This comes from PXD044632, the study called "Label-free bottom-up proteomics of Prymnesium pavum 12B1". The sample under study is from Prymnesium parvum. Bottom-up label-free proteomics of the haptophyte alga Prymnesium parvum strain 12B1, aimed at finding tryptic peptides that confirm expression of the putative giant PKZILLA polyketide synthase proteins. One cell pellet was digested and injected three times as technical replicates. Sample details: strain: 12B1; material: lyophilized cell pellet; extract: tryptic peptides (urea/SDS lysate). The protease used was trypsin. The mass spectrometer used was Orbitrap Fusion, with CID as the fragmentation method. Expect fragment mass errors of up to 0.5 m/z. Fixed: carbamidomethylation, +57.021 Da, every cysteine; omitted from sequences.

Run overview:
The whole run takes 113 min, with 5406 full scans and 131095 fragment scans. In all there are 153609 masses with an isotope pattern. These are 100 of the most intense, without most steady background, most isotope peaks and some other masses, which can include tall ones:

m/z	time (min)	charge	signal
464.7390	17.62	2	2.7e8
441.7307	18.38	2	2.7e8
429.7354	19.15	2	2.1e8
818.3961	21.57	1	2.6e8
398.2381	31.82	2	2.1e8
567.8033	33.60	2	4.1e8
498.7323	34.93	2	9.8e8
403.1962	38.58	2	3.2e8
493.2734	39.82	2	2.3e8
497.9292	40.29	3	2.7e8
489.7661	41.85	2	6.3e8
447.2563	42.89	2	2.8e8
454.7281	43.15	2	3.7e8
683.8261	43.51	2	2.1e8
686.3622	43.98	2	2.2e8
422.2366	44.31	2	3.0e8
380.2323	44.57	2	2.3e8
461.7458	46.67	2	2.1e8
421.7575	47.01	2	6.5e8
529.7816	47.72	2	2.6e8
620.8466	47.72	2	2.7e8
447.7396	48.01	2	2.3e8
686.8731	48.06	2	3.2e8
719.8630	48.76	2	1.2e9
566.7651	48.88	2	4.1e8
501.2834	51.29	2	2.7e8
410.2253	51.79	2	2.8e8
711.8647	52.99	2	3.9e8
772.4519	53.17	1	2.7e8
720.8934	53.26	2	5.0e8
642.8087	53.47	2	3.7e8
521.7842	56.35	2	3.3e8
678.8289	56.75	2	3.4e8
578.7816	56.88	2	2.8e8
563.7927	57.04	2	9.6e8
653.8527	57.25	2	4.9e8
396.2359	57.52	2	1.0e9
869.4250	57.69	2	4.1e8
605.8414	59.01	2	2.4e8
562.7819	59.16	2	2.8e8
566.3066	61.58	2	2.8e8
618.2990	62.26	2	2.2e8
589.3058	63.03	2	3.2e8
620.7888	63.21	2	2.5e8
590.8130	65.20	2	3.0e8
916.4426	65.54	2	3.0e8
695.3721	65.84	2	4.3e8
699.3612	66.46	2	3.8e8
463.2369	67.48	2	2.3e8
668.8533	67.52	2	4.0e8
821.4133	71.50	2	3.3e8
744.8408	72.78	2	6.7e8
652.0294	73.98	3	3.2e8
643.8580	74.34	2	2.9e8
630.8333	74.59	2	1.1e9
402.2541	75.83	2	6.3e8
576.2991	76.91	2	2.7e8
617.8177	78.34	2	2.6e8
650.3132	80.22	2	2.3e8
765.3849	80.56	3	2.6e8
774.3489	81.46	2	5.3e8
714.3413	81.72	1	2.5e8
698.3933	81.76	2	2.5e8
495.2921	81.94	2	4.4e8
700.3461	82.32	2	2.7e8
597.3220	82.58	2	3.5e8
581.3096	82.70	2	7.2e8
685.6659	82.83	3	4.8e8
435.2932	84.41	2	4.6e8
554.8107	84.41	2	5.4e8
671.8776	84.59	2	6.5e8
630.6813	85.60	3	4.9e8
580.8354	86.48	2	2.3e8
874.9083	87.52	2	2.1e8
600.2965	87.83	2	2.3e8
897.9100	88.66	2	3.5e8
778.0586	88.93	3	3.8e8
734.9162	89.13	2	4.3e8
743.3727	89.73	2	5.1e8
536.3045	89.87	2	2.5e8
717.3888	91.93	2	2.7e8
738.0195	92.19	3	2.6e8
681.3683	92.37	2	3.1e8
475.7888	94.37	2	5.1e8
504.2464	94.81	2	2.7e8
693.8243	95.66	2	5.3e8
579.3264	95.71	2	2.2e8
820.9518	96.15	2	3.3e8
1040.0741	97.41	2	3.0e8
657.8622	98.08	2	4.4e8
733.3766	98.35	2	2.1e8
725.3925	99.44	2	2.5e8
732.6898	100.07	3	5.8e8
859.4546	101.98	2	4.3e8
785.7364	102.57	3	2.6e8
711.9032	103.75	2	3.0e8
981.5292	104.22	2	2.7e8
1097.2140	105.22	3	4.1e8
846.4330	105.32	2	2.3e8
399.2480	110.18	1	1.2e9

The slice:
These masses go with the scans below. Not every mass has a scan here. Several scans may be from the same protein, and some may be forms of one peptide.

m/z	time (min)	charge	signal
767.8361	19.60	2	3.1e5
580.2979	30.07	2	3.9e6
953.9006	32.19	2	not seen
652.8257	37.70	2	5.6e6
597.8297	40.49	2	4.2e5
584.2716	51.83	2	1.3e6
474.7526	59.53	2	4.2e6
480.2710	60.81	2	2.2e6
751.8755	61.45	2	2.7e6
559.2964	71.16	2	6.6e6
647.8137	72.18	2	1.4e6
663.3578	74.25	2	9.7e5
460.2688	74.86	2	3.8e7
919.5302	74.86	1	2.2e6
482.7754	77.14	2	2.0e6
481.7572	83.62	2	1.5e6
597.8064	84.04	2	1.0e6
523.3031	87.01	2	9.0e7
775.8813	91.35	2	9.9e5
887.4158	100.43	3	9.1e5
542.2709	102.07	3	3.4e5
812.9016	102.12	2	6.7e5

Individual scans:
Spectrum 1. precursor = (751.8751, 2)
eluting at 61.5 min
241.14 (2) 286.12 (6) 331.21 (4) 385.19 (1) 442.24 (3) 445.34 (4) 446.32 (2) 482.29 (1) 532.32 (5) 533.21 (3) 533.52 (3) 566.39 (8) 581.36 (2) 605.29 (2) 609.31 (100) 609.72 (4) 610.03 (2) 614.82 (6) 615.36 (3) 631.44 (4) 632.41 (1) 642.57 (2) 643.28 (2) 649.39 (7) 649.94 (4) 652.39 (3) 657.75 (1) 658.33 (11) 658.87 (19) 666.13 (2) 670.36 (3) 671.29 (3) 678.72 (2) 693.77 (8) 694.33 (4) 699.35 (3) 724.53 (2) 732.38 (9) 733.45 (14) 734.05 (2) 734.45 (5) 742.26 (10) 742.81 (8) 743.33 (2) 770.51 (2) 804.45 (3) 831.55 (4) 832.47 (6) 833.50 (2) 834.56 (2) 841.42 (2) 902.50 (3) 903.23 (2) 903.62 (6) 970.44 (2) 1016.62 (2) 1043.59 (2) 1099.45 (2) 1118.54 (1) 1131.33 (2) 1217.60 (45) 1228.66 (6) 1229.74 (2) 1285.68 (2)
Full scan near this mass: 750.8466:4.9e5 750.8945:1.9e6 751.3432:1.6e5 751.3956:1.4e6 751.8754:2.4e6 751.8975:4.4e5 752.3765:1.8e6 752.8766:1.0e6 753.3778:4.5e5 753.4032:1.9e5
Assigned peaks:
* 733.45 = y7
* 804.45 = y8 +A
* 903.62 = y9 +V
* 532.32 = y10^2 +C
* 1217.60 = y12 +PG
* 609.31 = y12^2
* 658.87 = y13^2 +V
* 286.12 = b3 +SVV
* 699.35 = b7
* 770.51 = b8 +A
* 841.42 = b9 +A
* 970.44 = b10 +E
* 1099.45 = b11 +E
Likeliest peptide: SVVPGCVAAEEGTVK - firm
From: Calmodulin (AB1Y20_022255, A0AB34JFT2)

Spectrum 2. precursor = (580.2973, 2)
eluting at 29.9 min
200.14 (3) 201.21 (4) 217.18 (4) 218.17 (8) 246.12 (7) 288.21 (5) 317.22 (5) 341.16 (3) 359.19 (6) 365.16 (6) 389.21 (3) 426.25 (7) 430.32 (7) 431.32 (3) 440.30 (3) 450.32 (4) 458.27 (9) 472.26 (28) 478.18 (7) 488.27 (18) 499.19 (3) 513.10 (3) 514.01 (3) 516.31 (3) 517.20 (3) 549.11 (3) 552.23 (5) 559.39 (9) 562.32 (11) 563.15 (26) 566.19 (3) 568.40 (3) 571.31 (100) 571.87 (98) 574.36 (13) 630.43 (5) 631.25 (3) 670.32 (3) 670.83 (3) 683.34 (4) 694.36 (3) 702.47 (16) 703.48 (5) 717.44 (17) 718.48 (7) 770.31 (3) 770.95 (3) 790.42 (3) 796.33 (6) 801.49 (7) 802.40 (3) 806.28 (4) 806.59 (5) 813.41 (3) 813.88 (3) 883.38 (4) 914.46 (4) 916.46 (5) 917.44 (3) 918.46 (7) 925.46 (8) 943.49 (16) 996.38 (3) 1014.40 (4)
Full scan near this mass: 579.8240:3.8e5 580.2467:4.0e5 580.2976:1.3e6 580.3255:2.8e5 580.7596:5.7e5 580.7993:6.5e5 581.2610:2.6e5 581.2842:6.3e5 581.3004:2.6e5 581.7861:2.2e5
Assigned peaks:
* 389.21 = y3 +LEK
* 574.36 = y5 +GQ
* 702.47 = y6 +Q
* 801.49 = y7 +V
* 943.49 = y9 +AA
* 472.26 = y9^2
* 217.18 = b2 +TD
* 288.21 = b3 +A
* 359.19 = b4 +A
* 458.27 = b5 +V
* 925.46 = y9-H2O
* 341.16 = b4-H2O
* 440.30 = b5-H2O
* 568.40 = b6-H2O
* 430.32 = a5
* 571.31 = p-H2O^2
* 703.48 = y6 isotope
* 802.40 = y7 isotope
Likeliest peptide: TDAAVQGQLEK - firm
From: Uncharacterized protein (AB1Y20_016149, A0AB34K531)

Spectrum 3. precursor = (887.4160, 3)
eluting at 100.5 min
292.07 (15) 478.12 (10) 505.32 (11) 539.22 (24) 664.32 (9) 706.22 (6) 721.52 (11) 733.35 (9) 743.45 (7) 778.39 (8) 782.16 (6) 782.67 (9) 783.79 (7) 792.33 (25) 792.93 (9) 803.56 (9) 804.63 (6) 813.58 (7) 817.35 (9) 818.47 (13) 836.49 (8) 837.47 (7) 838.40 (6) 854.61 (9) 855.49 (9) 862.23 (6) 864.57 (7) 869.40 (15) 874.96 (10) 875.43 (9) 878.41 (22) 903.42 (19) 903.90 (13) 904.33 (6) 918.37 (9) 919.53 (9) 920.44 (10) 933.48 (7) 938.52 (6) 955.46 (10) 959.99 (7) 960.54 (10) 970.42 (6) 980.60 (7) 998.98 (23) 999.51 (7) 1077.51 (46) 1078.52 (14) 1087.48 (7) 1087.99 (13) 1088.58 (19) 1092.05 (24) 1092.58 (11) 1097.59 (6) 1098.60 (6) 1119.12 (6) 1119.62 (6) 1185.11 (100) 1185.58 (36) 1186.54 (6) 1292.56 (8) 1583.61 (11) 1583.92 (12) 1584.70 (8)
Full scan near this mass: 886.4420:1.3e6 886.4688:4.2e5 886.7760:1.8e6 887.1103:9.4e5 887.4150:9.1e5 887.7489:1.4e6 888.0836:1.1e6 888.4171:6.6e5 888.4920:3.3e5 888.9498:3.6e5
Assigned peaks:
* 505.32 = y5
* 721.52 = y7 +TD
* 980.60 = y9 +CV
* 1077.51 = y10 +P
* 539.22 = y10^2
* 955.46 = y18^2
* 998.98 = y19^2 +S
* 1092.05 = y20^2 +W
* 1185.11 = y21^2 +W
* 292.07 = b2 +YQ
* 478.12 = b3 +W
* 664.32 = b4 +W
* 1583.92 = b13
* 792.33 = b13^2
* 970.42 = b16^2 +PCV
* 733.35 = b5-H2O
* 920.44 = b7-NH3
Likeliest peptide: YQWWSEGLHGPLEPCVTDGTVTK - good
From: Fibronectin type III-like domain-containing protein (AB1Y20_017613, A0AB34JNX6)

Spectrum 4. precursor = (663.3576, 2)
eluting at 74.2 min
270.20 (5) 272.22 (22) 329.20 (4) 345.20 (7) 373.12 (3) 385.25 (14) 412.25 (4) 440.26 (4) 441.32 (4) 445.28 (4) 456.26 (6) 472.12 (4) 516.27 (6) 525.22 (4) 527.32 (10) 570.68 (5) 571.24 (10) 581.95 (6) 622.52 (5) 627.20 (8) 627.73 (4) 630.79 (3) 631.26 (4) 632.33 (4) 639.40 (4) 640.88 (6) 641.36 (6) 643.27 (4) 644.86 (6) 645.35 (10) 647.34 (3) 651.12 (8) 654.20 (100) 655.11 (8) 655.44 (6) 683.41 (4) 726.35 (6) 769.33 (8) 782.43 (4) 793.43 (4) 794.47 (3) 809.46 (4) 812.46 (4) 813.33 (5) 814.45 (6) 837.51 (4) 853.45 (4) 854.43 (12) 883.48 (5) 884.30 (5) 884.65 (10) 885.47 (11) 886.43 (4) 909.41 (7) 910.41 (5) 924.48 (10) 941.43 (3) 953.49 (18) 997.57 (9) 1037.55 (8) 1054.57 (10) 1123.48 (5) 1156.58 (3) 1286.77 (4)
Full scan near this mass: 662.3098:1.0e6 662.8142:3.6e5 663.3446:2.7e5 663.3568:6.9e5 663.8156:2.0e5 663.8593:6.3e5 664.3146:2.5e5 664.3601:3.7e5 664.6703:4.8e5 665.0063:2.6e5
Assigned peaks:
* 272.22 = y2 +PR
* 385.25 = y3 +I
* 456.26 = y4 +A
* 527.32 = y5 +A
* 769.33 = y8 +NGA
* 884.65 = y9 +D
* 997.57 = y10 +L
* 329.20 = b3 +QSI
* 941.43 = b10
* 1054.57 = b11 +I
* 782.43 = b8-NH3
* 853.45 = b9-NH3
* 924.48 = b10-NH3
* 1037.55 = b11-NH3
* 654.20 = p-H2O^2
Likeliest peptide: QSILDNGAAAIPR - firm
From: Fibronectin type III-like domain-containing protein (AB1Y20_017613, A0AB34JNX6)

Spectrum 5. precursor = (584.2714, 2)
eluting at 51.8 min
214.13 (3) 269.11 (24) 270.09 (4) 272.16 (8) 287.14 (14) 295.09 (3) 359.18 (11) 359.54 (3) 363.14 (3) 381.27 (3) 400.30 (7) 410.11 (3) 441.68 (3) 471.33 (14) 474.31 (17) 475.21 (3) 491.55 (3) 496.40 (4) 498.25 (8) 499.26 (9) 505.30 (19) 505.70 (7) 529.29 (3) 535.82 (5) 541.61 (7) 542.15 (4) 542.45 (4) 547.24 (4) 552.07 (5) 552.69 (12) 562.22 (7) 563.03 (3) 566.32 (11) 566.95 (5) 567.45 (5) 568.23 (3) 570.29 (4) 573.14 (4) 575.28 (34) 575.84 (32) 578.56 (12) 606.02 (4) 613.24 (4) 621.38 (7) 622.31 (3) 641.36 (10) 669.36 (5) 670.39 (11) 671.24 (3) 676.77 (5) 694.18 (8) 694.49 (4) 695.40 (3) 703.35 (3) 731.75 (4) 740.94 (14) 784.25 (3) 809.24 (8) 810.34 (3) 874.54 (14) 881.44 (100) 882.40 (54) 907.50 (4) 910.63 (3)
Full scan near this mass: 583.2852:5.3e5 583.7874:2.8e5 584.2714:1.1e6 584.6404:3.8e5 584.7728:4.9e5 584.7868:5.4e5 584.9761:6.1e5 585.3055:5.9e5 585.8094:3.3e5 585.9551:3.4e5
Assigned peaks:
* 359.18 = y3 +PSR
* 474.31 = y4 +D
* 621.38 = y5 +F
* 881.44 = y7 +PY
* 505.30 = y8^2 +Q
* 287.14 = b3 +GTQ
* 547.24 = b5 +PY
* 694.18 = b6 +F
* 809.24 = b7 +D
* 269.11 = b3-H2O
* 529.29 = b5-H2O
* 575.28 = p-H2O^2
* 475.21 = y4 isotope
* 622.31 = y5 isotope
* 810.34 = b7 isotope
* 882.40 = y7 isotope
Likeliest peptide: GTQPYFDPSR - firm
From: Fibronectin type III-like domain-containing protein (AB1Y20_017613, A0AB34JNX6)

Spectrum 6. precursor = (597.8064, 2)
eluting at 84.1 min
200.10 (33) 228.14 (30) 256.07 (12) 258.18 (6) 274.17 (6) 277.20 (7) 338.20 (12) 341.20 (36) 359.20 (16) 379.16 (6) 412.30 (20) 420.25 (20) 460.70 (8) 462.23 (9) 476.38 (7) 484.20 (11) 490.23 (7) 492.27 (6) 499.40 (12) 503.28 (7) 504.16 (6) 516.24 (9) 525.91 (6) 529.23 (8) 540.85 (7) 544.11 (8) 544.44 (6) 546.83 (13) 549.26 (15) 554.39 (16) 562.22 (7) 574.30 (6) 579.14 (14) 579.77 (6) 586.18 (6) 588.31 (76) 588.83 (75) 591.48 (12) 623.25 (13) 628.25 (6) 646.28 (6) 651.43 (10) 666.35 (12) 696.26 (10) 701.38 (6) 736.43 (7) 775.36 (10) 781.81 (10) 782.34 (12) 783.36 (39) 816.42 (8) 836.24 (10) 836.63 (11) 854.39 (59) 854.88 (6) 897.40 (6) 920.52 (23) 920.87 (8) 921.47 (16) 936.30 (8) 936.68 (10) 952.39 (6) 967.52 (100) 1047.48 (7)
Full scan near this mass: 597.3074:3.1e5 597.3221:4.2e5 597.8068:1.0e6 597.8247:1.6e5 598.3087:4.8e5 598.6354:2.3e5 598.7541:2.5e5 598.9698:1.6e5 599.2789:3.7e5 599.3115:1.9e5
Assigned peaks:
* 420.25 = y4
* 549.26 = y5 +E
* 696.26 = y6 +F
* 783.36 = y7 +S
* 854.39 = y8 +A
* 967.52 = y9 +L
* 484.20 = y9^2
* 540.85 = y10^2 +I
* 228.14 = b2 +NI
* 341.20 = b3 +L
* 412.30 = b4 +A
* 499.40 = b5 +S
* 646.28 = b6 +F
* 775.36 = b7 +E
* 200.10 = a2
* 588.31 = p-H2O^2
Likeliest peptide: NILASFESSAR - firm
From: Uncharacterized protein (AB1Y20_011112, A0AB34IMD7)

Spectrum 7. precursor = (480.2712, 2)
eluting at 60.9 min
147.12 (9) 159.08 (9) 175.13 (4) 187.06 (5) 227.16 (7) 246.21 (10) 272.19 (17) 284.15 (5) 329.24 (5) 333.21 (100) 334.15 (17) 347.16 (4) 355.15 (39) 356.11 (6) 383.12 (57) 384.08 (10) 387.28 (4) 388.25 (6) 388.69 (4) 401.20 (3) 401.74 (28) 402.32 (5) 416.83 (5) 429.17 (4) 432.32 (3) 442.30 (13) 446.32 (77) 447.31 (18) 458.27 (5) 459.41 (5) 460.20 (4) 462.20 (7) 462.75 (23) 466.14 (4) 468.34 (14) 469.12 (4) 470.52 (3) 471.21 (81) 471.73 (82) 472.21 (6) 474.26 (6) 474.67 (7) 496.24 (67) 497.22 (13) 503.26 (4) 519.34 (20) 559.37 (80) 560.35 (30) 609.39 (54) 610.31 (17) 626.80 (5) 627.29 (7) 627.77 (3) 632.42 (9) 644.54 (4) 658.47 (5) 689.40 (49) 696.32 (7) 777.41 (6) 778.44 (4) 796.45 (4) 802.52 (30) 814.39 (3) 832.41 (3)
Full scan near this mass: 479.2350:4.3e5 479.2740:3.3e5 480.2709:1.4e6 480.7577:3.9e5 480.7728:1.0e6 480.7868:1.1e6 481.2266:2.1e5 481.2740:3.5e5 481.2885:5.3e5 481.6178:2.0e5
Assigned peaks:
* 147.12 = y1 +K
* 246.21 = y2 +V
* 333.21 = y3 +S
* 446.32 = y4 +L
* 559.37 = y5 +L
* 658.47 = y6 +V
* 187.06 = b2 +EG
* 401.20 = b4 +DV
* 627.29 = b6 +LL
* 284.15 = b3-H2O
* 383.12 = b4-H2O
* 496.24 = b5-H2O
* 609.39 = b6-H2O
* 696.32 = b7-H2O
* 159.08 = a2
* 471.73 = p-H2O^2
* 384.08 = b4-H2O isotope
* 447.31 = y4 isotope
* 497.22 = b5-H2O isotope
* 560.35 = y5 isotope
* 610.31 = b6-H2O isotope
Likeliest peptide: EGDVLLSVK - firm
From: Calmodulin (AB1Y20_022255, A0AB34JFT2)

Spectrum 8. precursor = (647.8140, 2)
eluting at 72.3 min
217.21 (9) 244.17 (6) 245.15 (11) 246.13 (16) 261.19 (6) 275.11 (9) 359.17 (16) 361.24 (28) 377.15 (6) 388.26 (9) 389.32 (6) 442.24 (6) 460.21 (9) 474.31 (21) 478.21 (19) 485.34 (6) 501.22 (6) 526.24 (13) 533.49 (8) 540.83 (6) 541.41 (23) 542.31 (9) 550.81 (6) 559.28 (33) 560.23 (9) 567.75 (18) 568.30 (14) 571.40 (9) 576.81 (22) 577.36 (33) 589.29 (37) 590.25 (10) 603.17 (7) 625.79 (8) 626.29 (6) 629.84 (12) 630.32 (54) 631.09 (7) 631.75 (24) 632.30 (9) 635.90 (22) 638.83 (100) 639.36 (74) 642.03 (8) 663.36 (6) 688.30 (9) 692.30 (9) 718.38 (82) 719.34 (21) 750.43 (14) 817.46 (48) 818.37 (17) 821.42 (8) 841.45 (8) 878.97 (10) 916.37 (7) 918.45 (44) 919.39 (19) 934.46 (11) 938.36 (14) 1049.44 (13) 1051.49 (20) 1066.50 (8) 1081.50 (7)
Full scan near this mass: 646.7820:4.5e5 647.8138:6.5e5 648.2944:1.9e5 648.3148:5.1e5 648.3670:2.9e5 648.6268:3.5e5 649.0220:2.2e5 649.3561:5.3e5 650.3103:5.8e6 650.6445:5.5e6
Assigned peaks:
* 246.13 = y2 +AR
* 361.24 = y3 +D
* 474.31 = y4 +I
* 589.29 = y5 +D
* 718.38 = y6 +E
* 817.46 = y7 +V
* 918.45 = y8 +T
* 533.49 = y9^2 +F
* 576.81 = y10^2 +S
* 377.15 = b4
* 478.21 = b5 +T
* 577.36 = b6 +V
* 821.42 = b8 +ED
* 934.46 = b9 +I
* 1049.44 = b10 +D
* 359.17 = b4-H2O
* 460.21 = b5-H2O
* 559.28 = b6-H2O
* 688.30 = b7-H2O
* 916.37 = b9-H2O
* 638.83 = p-H2O^2
* 560.23 = b6-H2O isotope
* 590.25 = y5 isotope
* 719.34 = y6 isotope
* 818.37 = y7 isotope
* 919.39 = y8 isotope
Likeliest peptide: AASFTVEDIDAR - firm
From: Uncharacterized protein (AB1Y20_016149, A0AB34K531)

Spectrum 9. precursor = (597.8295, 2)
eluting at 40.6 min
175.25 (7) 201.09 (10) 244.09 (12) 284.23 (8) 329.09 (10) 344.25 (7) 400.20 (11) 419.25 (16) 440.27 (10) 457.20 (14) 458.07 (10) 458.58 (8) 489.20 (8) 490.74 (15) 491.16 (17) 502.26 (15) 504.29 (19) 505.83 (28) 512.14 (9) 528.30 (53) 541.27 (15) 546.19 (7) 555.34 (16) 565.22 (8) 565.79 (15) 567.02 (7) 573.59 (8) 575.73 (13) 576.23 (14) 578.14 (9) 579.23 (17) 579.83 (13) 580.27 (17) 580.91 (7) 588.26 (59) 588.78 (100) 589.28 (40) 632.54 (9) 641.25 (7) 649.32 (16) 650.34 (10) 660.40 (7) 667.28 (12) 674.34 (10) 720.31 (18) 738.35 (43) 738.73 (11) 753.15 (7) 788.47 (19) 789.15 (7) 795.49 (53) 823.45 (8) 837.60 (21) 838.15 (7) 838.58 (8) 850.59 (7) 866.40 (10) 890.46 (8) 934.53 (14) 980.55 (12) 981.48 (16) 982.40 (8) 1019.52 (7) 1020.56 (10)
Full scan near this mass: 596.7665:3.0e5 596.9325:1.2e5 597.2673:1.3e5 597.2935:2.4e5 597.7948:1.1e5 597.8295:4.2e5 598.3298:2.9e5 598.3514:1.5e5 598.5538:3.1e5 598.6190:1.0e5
Assigned peaks:
* 175.25 = y1 +R
* 528.30 = y5
* 641.25 = y6 +L
* 738.35 = y7 +P
* 795.49 = y8 +G
* 866.40 = y9 +A
* 980.55 = y10 +N
* 490.74 = y10^2
* 541.27 = y11^2 +T
* 329.09 = b3 +LTN
* 400.20 = b4 +A
* 457.20 = b5 +G
* 667.28 = b7 +PL
* 1020.56 = b11
* 440.27 = b5-NH3
* 649.32 = b7-H2O
* 588.78 = p-H2O^2
Likeliest peptide: LTNAGPLPGAQR - firm
From: Fibronectin type III-like domain-containing protein (AB1Y20_017613, A0AB34JNX6)

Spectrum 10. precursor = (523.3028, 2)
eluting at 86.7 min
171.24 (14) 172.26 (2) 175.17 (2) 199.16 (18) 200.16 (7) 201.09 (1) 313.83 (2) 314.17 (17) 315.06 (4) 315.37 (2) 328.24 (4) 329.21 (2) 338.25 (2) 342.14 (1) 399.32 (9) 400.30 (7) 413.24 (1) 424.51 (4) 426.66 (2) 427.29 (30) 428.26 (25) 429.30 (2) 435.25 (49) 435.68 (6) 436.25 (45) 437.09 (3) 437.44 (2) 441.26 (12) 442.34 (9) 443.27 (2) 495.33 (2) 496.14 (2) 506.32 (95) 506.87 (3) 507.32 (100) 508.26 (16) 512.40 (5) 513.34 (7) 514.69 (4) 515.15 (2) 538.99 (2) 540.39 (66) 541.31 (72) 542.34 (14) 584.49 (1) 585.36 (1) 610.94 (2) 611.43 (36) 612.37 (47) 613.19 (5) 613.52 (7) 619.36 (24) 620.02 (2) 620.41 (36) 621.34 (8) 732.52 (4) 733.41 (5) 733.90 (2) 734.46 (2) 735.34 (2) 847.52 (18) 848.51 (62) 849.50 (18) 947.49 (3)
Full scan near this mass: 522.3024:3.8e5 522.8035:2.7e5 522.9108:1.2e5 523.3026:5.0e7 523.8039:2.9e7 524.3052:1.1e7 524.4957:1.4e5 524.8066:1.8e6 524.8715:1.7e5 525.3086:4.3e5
Assigned peaks:
* 175.17 = y1 +R
* 435.25 = y3 +FL
* 506.32 = y4 +A
* 619.36 = y5 +L
* 732.52 = y6 +L
* 847.52 = y7 +D
* 424.51 = y7^2
* 199.16 = b2 +PT
* 314.17 = b3 +D
* 427.29 = b4 +L
* 540.39 = b5 +L
* 611.43 = b6 +A
* 171.24 = a2
* 399.32 = a4
* 512.40 = a5
Likeliest peptide: PTDLLAFLR - firm
From: Rubisco LSMT substrate-binding domain-containing protein (AB1Y20_015002, A0AB34K199)

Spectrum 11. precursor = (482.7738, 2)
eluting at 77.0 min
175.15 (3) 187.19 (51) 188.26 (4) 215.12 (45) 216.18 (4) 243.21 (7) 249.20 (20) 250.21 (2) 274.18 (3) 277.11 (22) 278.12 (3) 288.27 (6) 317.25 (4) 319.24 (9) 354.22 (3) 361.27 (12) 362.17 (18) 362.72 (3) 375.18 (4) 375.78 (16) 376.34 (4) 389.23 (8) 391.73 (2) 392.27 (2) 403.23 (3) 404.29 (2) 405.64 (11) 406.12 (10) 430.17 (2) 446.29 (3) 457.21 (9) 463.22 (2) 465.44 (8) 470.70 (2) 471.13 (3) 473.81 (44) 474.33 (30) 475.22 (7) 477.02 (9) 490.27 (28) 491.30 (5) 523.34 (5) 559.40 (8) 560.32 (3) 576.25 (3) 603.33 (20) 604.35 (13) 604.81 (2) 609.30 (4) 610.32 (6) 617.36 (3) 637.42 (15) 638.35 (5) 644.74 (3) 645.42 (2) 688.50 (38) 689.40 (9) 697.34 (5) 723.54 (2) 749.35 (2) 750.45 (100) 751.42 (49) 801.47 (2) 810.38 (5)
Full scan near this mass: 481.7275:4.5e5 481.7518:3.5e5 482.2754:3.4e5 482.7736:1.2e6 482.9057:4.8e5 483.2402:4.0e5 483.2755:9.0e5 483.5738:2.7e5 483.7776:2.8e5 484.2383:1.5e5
Assigned peaks:
* 175.15 = y1 +R
* 274.18 = y2 +V
* 361.27 = y3 +S
* 490.27 = y4 +E
* 603.33 = y5 +L
* 750.45 = y6 +F
* 375.78 = y6^2
* 215.12 = b2 +TL
* 362.17 = b3 +F
* 604.35 = b5 +LE
* 457.21 = b4-H2O
* 187.19 = a2
* 473.81 = p-H2O^2
* 491.30 = y4 isotope
* 751.42 = y6 isotope
Likeliest peptide: TLFLESVR - firm
From: Trafficking protein particle complex subunit 13 N-terminal domain-containing protein (AB1Y20_018080, A0AB34JMI1)

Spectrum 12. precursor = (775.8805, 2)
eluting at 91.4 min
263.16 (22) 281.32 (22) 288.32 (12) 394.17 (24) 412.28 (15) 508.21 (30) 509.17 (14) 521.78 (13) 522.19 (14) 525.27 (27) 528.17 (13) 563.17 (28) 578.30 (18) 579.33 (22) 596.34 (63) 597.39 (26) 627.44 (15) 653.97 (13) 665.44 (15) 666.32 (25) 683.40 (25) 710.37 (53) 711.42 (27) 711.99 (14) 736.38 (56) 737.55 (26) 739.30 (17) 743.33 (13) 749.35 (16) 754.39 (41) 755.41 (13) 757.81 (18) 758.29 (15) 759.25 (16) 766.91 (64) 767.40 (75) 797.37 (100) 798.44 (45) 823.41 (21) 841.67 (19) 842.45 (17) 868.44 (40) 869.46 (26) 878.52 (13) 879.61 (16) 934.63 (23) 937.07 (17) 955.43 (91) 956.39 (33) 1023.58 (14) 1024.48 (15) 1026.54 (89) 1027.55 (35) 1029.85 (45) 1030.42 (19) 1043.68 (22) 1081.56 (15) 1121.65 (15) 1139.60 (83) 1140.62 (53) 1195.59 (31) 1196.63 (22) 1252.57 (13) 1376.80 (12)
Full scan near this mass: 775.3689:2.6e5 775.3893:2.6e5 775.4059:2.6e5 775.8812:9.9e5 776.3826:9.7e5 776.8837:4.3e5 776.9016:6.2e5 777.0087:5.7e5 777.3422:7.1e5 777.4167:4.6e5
Assigned peaks:
* 288.32 = y2 +LR
* 563.17 = y4 +CD
* 710.37 = y5 +F
* 797.37 = y6 +S
* 868.44 = y7 +A
* 955.43 = y8 +S
* 1026.54 = y9 +A
* 1139.60 = y10 +L
* 1252.57 = y11 +I
* 412.28 = b4
* 525.27 = b5 +L
* 596.34 = b6 +A
* 683.40 = b7 +S
* 754.39 = b8 +A
* 1376.80 = b13
* 394.17 = b4-H2O
* 508.21 = b5-NH3
* 578.30 = b6-H2O
* 579.33 = b6-NH3
* 665.44 = b7-H2O
* 666.32 = b7-NH3
* 736.38 = b8-H2O
* 823.41 = b9-H2O
* 766.91 = p-H2O^2
* 597.39 = b6 isotope
* 711.42 = y5 isotope
* 737.55 = b8-H2O isotope
* 755.41 = b8 isotope
* 798.44 = y6 isotope
* 869.46 = y7 isotope
* 956.39 = y8 isotope
* 1027.55 = y9 isotope
* 1140.62 = y10 isotope
Likeliest peptide: NPSILASASFCDLR - firm
From: Calmodulin (AB1Y20_022255, A0AB34JFT2)

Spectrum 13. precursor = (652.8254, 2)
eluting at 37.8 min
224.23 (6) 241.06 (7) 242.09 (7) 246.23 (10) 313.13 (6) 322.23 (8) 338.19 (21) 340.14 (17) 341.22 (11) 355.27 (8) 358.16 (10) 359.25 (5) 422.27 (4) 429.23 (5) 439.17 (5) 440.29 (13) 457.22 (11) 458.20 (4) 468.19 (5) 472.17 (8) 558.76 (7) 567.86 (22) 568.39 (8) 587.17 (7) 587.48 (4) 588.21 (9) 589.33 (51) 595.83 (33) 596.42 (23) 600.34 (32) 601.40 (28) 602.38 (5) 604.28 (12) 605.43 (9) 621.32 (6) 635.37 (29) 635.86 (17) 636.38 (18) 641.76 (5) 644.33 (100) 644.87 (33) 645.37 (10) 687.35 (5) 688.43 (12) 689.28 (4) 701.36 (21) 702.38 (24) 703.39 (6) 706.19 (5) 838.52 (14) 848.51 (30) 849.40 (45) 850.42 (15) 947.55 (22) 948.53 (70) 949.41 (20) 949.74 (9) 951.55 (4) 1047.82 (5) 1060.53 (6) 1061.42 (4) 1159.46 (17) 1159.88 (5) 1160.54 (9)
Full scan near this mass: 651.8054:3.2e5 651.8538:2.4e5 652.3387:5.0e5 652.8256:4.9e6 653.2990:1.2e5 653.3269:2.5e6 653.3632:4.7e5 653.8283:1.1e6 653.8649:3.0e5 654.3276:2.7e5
Assigned peaks:
* 246.23 = y2 +VK
* 604.28 = y5 +NML
* 701.36 = b7
* 472.17 = y4-H2O
* 358.16 = a4
Likeliest peptide: EGAQSEVNMLVK - tentative
From: Uncharacterized protein (AB1Y20_022052, A0AB34JIE3), if the peptide is right

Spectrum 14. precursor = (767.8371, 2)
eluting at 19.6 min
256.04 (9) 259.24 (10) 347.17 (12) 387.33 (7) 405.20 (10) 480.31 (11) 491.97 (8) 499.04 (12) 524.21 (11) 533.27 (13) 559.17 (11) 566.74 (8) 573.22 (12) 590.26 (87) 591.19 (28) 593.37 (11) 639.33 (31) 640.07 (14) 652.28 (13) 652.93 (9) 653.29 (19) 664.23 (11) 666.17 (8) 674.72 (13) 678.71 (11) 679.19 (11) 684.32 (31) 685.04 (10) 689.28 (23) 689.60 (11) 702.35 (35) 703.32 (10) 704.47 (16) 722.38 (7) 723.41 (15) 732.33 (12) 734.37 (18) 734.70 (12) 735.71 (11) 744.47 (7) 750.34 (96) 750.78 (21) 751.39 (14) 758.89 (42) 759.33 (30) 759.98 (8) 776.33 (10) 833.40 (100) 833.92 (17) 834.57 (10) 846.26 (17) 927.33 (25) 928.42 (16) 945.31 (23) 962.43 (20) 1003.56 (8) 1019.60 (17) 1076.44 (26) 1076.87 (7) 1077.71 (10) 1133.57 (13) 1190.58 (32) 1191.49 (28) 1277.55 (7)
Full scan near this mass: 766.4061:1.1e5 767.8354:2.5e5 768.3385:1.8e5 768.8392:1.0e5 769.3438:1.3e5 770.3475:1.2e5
Assigned peaks:
* 347.17 = y3 +TAR
* 533.27 = y5 +GE
* 590.26 = y6 +G
* 689.28 = y7 +V
* 776.33 = y8 +S
* 833.40 = y9 +G
* 962.43 = y10 +E
* 1019.60 = y11 +G
* 1076.44 = y12 +G
* 1133.57 = y13 +G
* 1190.58 = y14 +G
* 1277.55 = y15 +S
* 639.33 = y15^2
* 674.72 = y16^2 +A
* 573.22 = b8
* 702.35 = b9 +E
* 846.26 = b11 +GS
* 945.31 = b12 +V
* 684.32 = b9-H2O
* 927.33 = b12-H2O
* 758.89 = p-H2O^2
* 591.19 = y6 isotope
* 703.32 = b9 isotope
* 928.42 = b12-H2O isotope
* 1191.49 = y14 isotope
Likeliest peptide: GEASGGGGEGSVGGETAR - firm
From: Peroxisomal membrane protein PEX14 (AB1Y20_002702, A0AB34JCI9)

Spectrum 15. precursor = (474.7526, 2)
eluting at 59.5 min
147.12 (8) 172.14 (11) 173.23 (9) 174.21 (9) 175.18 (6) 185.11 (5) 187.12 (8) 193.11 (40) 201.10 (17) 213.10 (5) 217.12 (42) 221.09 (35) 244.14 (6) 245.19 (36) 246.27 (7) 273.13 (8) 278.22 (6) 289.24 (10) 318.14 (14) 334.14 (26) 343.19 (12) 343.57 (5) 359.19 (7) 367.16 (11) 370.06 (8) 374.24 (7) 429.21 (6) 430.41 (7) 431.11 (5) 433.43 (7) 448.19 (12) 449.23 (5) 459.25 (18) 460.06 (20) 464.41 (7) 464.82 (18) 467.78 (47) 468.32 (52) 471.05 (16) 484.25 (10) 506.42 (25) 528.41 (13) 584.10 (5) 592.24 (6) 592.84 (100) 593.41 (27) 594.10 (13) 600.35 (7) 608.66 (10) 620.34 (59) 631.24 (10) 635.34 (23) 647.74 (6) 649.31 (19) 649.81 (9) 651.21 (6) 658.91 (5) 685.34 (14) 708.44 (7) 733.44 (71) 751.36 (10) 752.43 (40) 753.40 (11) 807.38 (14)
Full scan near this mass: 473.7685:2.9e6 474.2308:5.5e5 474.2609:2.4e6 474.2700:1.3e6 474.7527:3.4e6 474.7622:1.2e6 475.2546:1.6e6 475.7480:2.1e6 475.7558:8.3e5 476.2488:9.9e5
Assigned peaks: no assignments
Likeliest peptide: none found

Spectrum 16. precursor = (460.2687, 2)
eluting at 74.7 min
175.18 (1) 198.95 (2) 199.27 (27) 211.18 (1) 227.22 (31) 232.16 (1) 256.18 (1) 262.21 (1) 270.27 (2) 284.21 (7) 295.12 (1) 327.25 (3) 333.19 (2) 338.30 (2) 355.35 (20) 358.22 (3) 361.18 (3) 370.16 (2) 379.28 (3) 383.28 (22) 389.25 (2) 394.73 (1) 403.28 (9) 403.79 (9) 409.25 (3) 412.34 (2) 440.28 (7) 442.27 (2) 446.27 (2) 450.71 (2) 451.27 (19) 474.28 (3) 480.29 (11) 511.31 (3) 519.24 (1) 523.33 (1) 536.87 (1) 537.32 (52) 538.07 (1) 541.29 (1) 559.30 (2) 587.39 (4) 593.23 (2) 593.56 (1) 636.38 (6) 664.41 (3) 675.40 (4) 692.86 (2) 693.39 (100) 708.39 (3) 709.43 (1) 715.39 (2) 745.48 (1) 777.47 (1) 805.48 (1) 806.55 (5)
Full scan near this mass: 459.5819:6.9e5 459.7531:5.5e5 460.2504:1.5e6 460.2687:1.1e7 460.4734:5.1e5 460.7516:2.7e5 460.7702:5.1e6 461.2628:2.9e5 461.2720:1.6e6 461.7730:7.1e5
Assigned peaks:
* 409.25 = y3 +FSR
* 480.29 = y4 +A
* 664.41 = y6 +AL
* 389.25 = y7^2 +L
* 327.25 = b4
* 440.28 = b5 +L
* 511.31 = b6 +A
* 412.34 = a5
* 451.27 = p-H2O^2
Likeliest peptide: AALALAFSR - good
From: Rubisco LSMT substrate-binding domain-containing protein (AB1Y20_015002, A0AB34K199)

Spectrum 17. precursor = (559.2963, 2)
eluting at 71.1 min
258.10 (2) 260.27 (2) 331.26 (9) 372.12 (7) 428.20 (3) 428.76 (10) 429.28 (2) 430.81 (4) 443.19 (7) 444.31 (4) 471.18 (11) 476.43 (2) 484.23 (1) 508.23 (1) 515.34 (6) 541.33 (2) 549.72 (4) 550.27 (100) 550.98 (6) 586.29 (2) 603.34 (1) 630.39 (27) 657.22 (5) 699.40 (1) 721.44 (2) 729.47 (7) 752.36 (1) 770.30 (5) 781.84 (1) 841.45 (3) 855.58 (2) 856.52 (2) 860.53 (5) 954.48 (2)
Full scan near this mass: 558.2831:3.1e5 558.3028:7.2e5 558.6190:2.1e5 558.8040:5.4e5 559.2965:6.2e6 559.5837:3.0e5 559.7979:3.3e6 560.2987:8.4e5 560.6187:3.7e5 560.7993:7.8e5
Assigned peaks:
* 260.27 = y2 +LK
* 331.26 = y3 +A
* 444.31 = y4 +I
* 515.34 = y5 +A
* 630.39 = y6 +D
* 729.47 = y7 +V
* 860.53 = y8 +M
* 430.81 = y8^2
* 258.10 = b2 +QE
* 603.34 = b5 +MVD
* 372.12 = b3-NH3
* 471.18 = b4-NH3
* 586.29 = b5-NH3
* 657.22 = b6-NH3
* 770.30 = b7-NH3
* 841.45 = b8-NH3
* 954.48 = b9-NH3
* 550.27 = p-H2O^2
Likeliest peptide: QEMVDAIALK - firm
From: HU family DNA-binding protein (AB1Y20_022423, A0AB34JIY6)

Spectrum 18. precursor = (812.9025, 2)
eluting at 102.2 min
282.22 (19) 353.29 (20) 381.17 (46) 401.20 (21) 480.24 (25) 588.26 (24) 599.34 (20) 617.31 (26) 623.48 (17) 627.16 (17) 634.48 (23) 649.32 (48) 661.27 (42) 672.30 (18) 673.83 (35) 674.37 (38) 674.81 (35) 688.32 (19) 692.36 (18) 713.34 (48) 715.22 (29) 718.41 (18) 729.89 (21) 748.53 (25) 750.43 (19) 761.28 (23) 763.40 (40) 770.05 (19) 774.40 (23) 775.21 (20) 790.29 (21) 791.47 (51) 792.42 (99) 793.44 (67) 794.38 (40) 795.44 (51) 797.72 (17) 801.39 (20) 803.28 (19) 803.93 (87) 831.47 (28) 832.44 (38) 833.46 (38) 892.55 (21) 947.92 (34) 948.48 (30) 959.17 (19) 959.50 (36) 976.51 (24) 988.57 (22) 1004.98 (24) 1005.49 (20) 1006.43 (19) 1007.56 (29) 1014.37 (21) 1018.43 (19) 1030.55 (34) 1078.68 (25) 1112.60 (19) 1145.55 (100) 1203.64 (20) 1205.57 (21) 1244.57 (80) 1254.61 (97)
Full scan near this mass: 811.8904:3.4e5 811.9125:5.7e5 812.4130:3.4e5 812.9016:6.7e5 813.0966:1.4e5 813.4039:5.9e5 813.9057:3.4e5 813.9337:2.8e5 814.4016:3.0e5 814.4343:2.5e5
Assigned peaks:
* 649.32 = y7
* 959.50 = y9 +FY
* 1030.55 = y10 +A
* 1145.55 = y11 +D
* 1244.57 = y12 +V
* 763.40 = y15^2 +PAI
* 381.17 = b4
* 976.51 = b9
* 795.44 = b8-H2O
* 353.29 = a4
* 480.24 = y9^2 or b5
* 803.93 = p-H2O^2
Likeliest peptide: VPAIVDAFYGGEMGAK - good
From: Fibronectin type III-like domain-containing protein (AB1Y20_017613, A0AB34JNX6)

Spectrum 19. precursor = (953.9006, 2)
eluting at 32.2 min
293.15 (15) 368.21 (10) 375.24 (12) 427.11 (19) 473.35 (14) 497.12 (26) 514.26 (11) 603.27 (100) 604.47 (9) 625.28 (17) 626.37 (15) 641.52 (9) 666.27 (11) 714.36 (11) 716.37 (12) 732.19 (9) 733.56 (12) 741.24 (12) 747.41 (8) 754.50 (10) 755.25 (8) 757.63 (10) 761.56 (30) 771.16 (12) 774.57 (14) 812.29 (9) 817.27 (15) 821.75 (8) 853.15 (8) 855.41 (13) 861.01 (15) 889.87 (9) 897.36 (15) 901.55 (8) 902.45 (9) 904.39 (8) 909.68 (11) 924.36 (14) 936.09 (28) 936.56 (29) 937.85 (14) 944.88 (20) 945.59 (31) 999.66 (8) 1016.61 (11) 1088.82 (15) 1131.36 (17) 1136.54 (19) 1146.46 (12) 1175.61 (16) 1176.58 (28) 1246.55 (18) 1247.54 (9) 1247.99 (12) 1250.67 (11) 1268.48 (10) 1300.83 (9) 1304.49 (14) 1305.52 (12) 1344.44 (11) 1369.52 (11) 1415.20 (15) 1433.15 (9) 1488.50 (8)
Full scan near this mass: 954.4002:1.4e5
Assigned peaks:
* 603.27 = y7
* 716.37 = y8 +I
* 1175.61 = y13
* 1246.55 = y14 +A
* 861.01 = y20^2
* 732.19 = b9
* 1304.49 = b15
* 427.11 = b6-H2O
* 514.26 = b7-H2O
* 944.88 = p-H2O^2
* 604.47 = y7 isotope
* 1247.54 = y14 isotope
* 1305.52 = b15 isotope
Likeliest peptide: EGSGGGSEASGGEEIGAGGEGR - good
From: Peroxisomal membrane protein PEX14 (AB1Y20_002702, A0AB34JCI9)

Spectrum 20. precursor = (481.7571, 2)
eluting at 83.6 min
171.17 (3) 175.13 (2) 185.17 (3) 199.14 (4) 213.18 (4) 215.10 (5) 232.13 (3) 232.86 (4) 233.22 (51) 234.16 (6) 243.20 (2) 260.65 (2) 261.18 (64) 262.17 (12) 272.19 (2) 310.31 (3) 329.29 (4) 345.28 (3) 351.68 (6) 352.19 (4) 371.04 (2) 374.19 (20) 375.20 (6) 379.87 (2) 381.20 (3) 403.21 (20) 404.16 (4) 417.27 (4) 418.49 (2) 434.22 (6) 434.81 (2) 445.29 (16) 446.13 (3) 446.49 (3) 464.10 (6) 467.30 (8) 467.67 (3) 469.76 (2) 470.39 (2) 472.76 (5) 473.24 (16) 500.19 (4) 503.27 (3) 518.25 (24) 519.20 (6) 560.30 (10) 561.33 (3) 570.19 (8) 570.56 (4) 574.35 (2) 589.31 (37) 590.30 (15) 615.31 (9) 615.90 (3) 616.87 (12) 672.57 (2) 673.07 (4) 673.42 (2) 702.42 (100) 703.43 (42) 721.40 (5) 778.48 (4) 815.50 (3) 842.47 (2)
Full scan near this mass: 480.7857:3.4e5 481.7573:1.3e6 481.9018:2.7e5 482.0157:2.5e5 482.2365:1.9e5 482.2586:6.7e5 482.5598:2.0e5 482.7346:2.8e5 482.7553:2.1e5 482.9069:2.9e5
Assigned peaks:
* 175.13 = y1 +R
* 403.21 = y3 +PM
* 518.25 = y4 +D
* 589.31 = y5 +A
* 702.42 = y6 +L
* 815.50 = y7 +L
* 261.18 = b2 +FL
* 374.19 = b3 +L
* 445.29 = b4 +A
* 560.30 = b5 +D
* 500.19 = y4-H2O
* 243.20 = b2-H2O
* 233.22 = a2
* 417.27 = a4
* 375.20 = b3 isotope
* 404.16 = y3 isotope
* 446.13 = b4 isotope
* 519.20 = y4 isotope
* 561.33 = b5 isotope
* 590.30 = y5 isotope
* 703.43 = y6 isotope
Likeliest peptide: FLLADPMR - good
From: Uncharacterized protein (AB1Y20_015032, A0AB34JZD7)

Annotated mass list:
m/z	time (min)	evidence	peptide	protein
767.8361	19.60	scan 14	GEASGGGGEGSVGGETAR	Peroxisomal membrane protein PEX14 (A0AB34JCI9)
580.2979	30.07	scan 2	TDAAVQGQLEK	Uncharacterized protein (A0AB34K531)
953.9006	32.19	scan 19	EGSGGGSEASGGEEIGAGGEGR	Peroxisomal membrane protein PEX14 (A0AB34JCI9)
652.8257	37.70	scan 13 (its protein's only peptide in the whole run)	EGAQSEVNMLVK (only a guess)	Uncharacterized protein (A0AB34JIE3), if the peptide is right (rests on one peptide)
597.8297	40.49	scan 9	LTNAGPLPGAQR	Fibronectin type III-like domain-containing protein (A0AB34JNX6)
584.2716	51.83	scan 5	GTQPYFDPSR	Fibronectin type III-like domain-containing protein (A0AB34JNX6)
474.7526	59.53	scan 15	not assigned	-
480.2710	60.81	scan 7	EGDVLLSVK	Calmodulin (A0AB34JFT2)
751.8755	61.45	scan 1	SVVPGCVAAEEGTVK	Calmodulin (A0AB34JFT2)
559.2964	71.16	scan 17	QEMVDAIALK	HU family DNA-binding protein (A0AB34JIY6)
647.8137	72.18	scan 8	AASFTVEDIDAR	Uncharacterized protein (A0AB34K531)
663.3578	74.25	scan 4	QSILDNGAAAIPR	Fibronectin type III-like domain-containing protein (A0AB34JNX6)
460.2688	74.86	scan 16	AALALAFSR	Rubisco LSMT substrate-binding domain-containing protein (A0AB34K199)
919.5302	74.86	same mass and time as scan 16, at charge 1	AALALAFSR	Rubisco LSMT substrate-binding domain-containing protein (A0AB34K199)
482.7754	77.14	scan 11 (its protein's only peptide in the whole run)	TLFLESVR	Trafficking protein particle complex subunit 13 N-terminal domain-containing protein (A0AB34JMI1) (rests on one peptide)
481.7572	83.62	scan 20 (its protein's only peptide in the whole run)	FLLADPMR	Uncharacterized protein (A0AB34JZD7) (rests on one peptide)
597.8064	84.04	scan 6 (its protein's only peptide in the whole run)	NILASFESSAR	Uncharacterized protein (A0AB34IMD7) (rests on one peptide)
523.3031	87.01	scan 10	PTDLLAFLR	Rubisco LSMT substrate-binding domain-containing protein (A0AB34K199)
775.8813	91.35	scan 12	NPSILASASFCDLR	Calmodulin (A0AB34JFT2)
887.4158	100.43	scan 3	YQWWSEGLHGPLEPCVTDGTVTK	Fibronectin type III-like domain-containing protein (A0AB34JNX6)
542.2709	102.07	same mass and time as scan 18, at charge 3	VPAIVDAFYGGEMGAK	Fibronectin type III-like domain-containing protein (A0AB34JNX6)
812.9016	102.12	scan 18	VPAIVDAFYGGEMGAK	Fibronectin type III-like domain-containing protein (A0AB34JNX6)

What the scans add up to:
- Scans 1, 7 and 12: 3 peptides of Calmodulin (AB1Y20_022255, A0AB34JFT2). These scans cover residues 31-54 and 115-128 of its 466 residues.
- Scans 2 and 8: 2 peptides of Uncharacterized protein (AB1Y20_016149, A0AB34K531). These scans cover residues 99-109 and 180-191 of its 458 residues.
- Scans 3, 4, 5, 9 and 18: 5 peptides of Fibronectin type III-like domain-containing protein (AB1Y20_017613, A0AB34JNX6). These scans cover residues 54-66, 72-94, 361-370, 544-559 and 650-661 of its 753 residues.
- Scans 10 and 16: 2 peptides of Rubisco LSMT substrate-binding domain-containing protein (AB1Y20_015002, A0AB34K199). These scans cover residues 212-220 and 360-368 of its 510 residues.
- Scans 14 and 19: 2 peptides of Peroxisomal membrane protein PEX14 (AB1Y20_002702, A0AB34JCI9). These scans cover residues 190-207 and 212-233 of its 403 residues.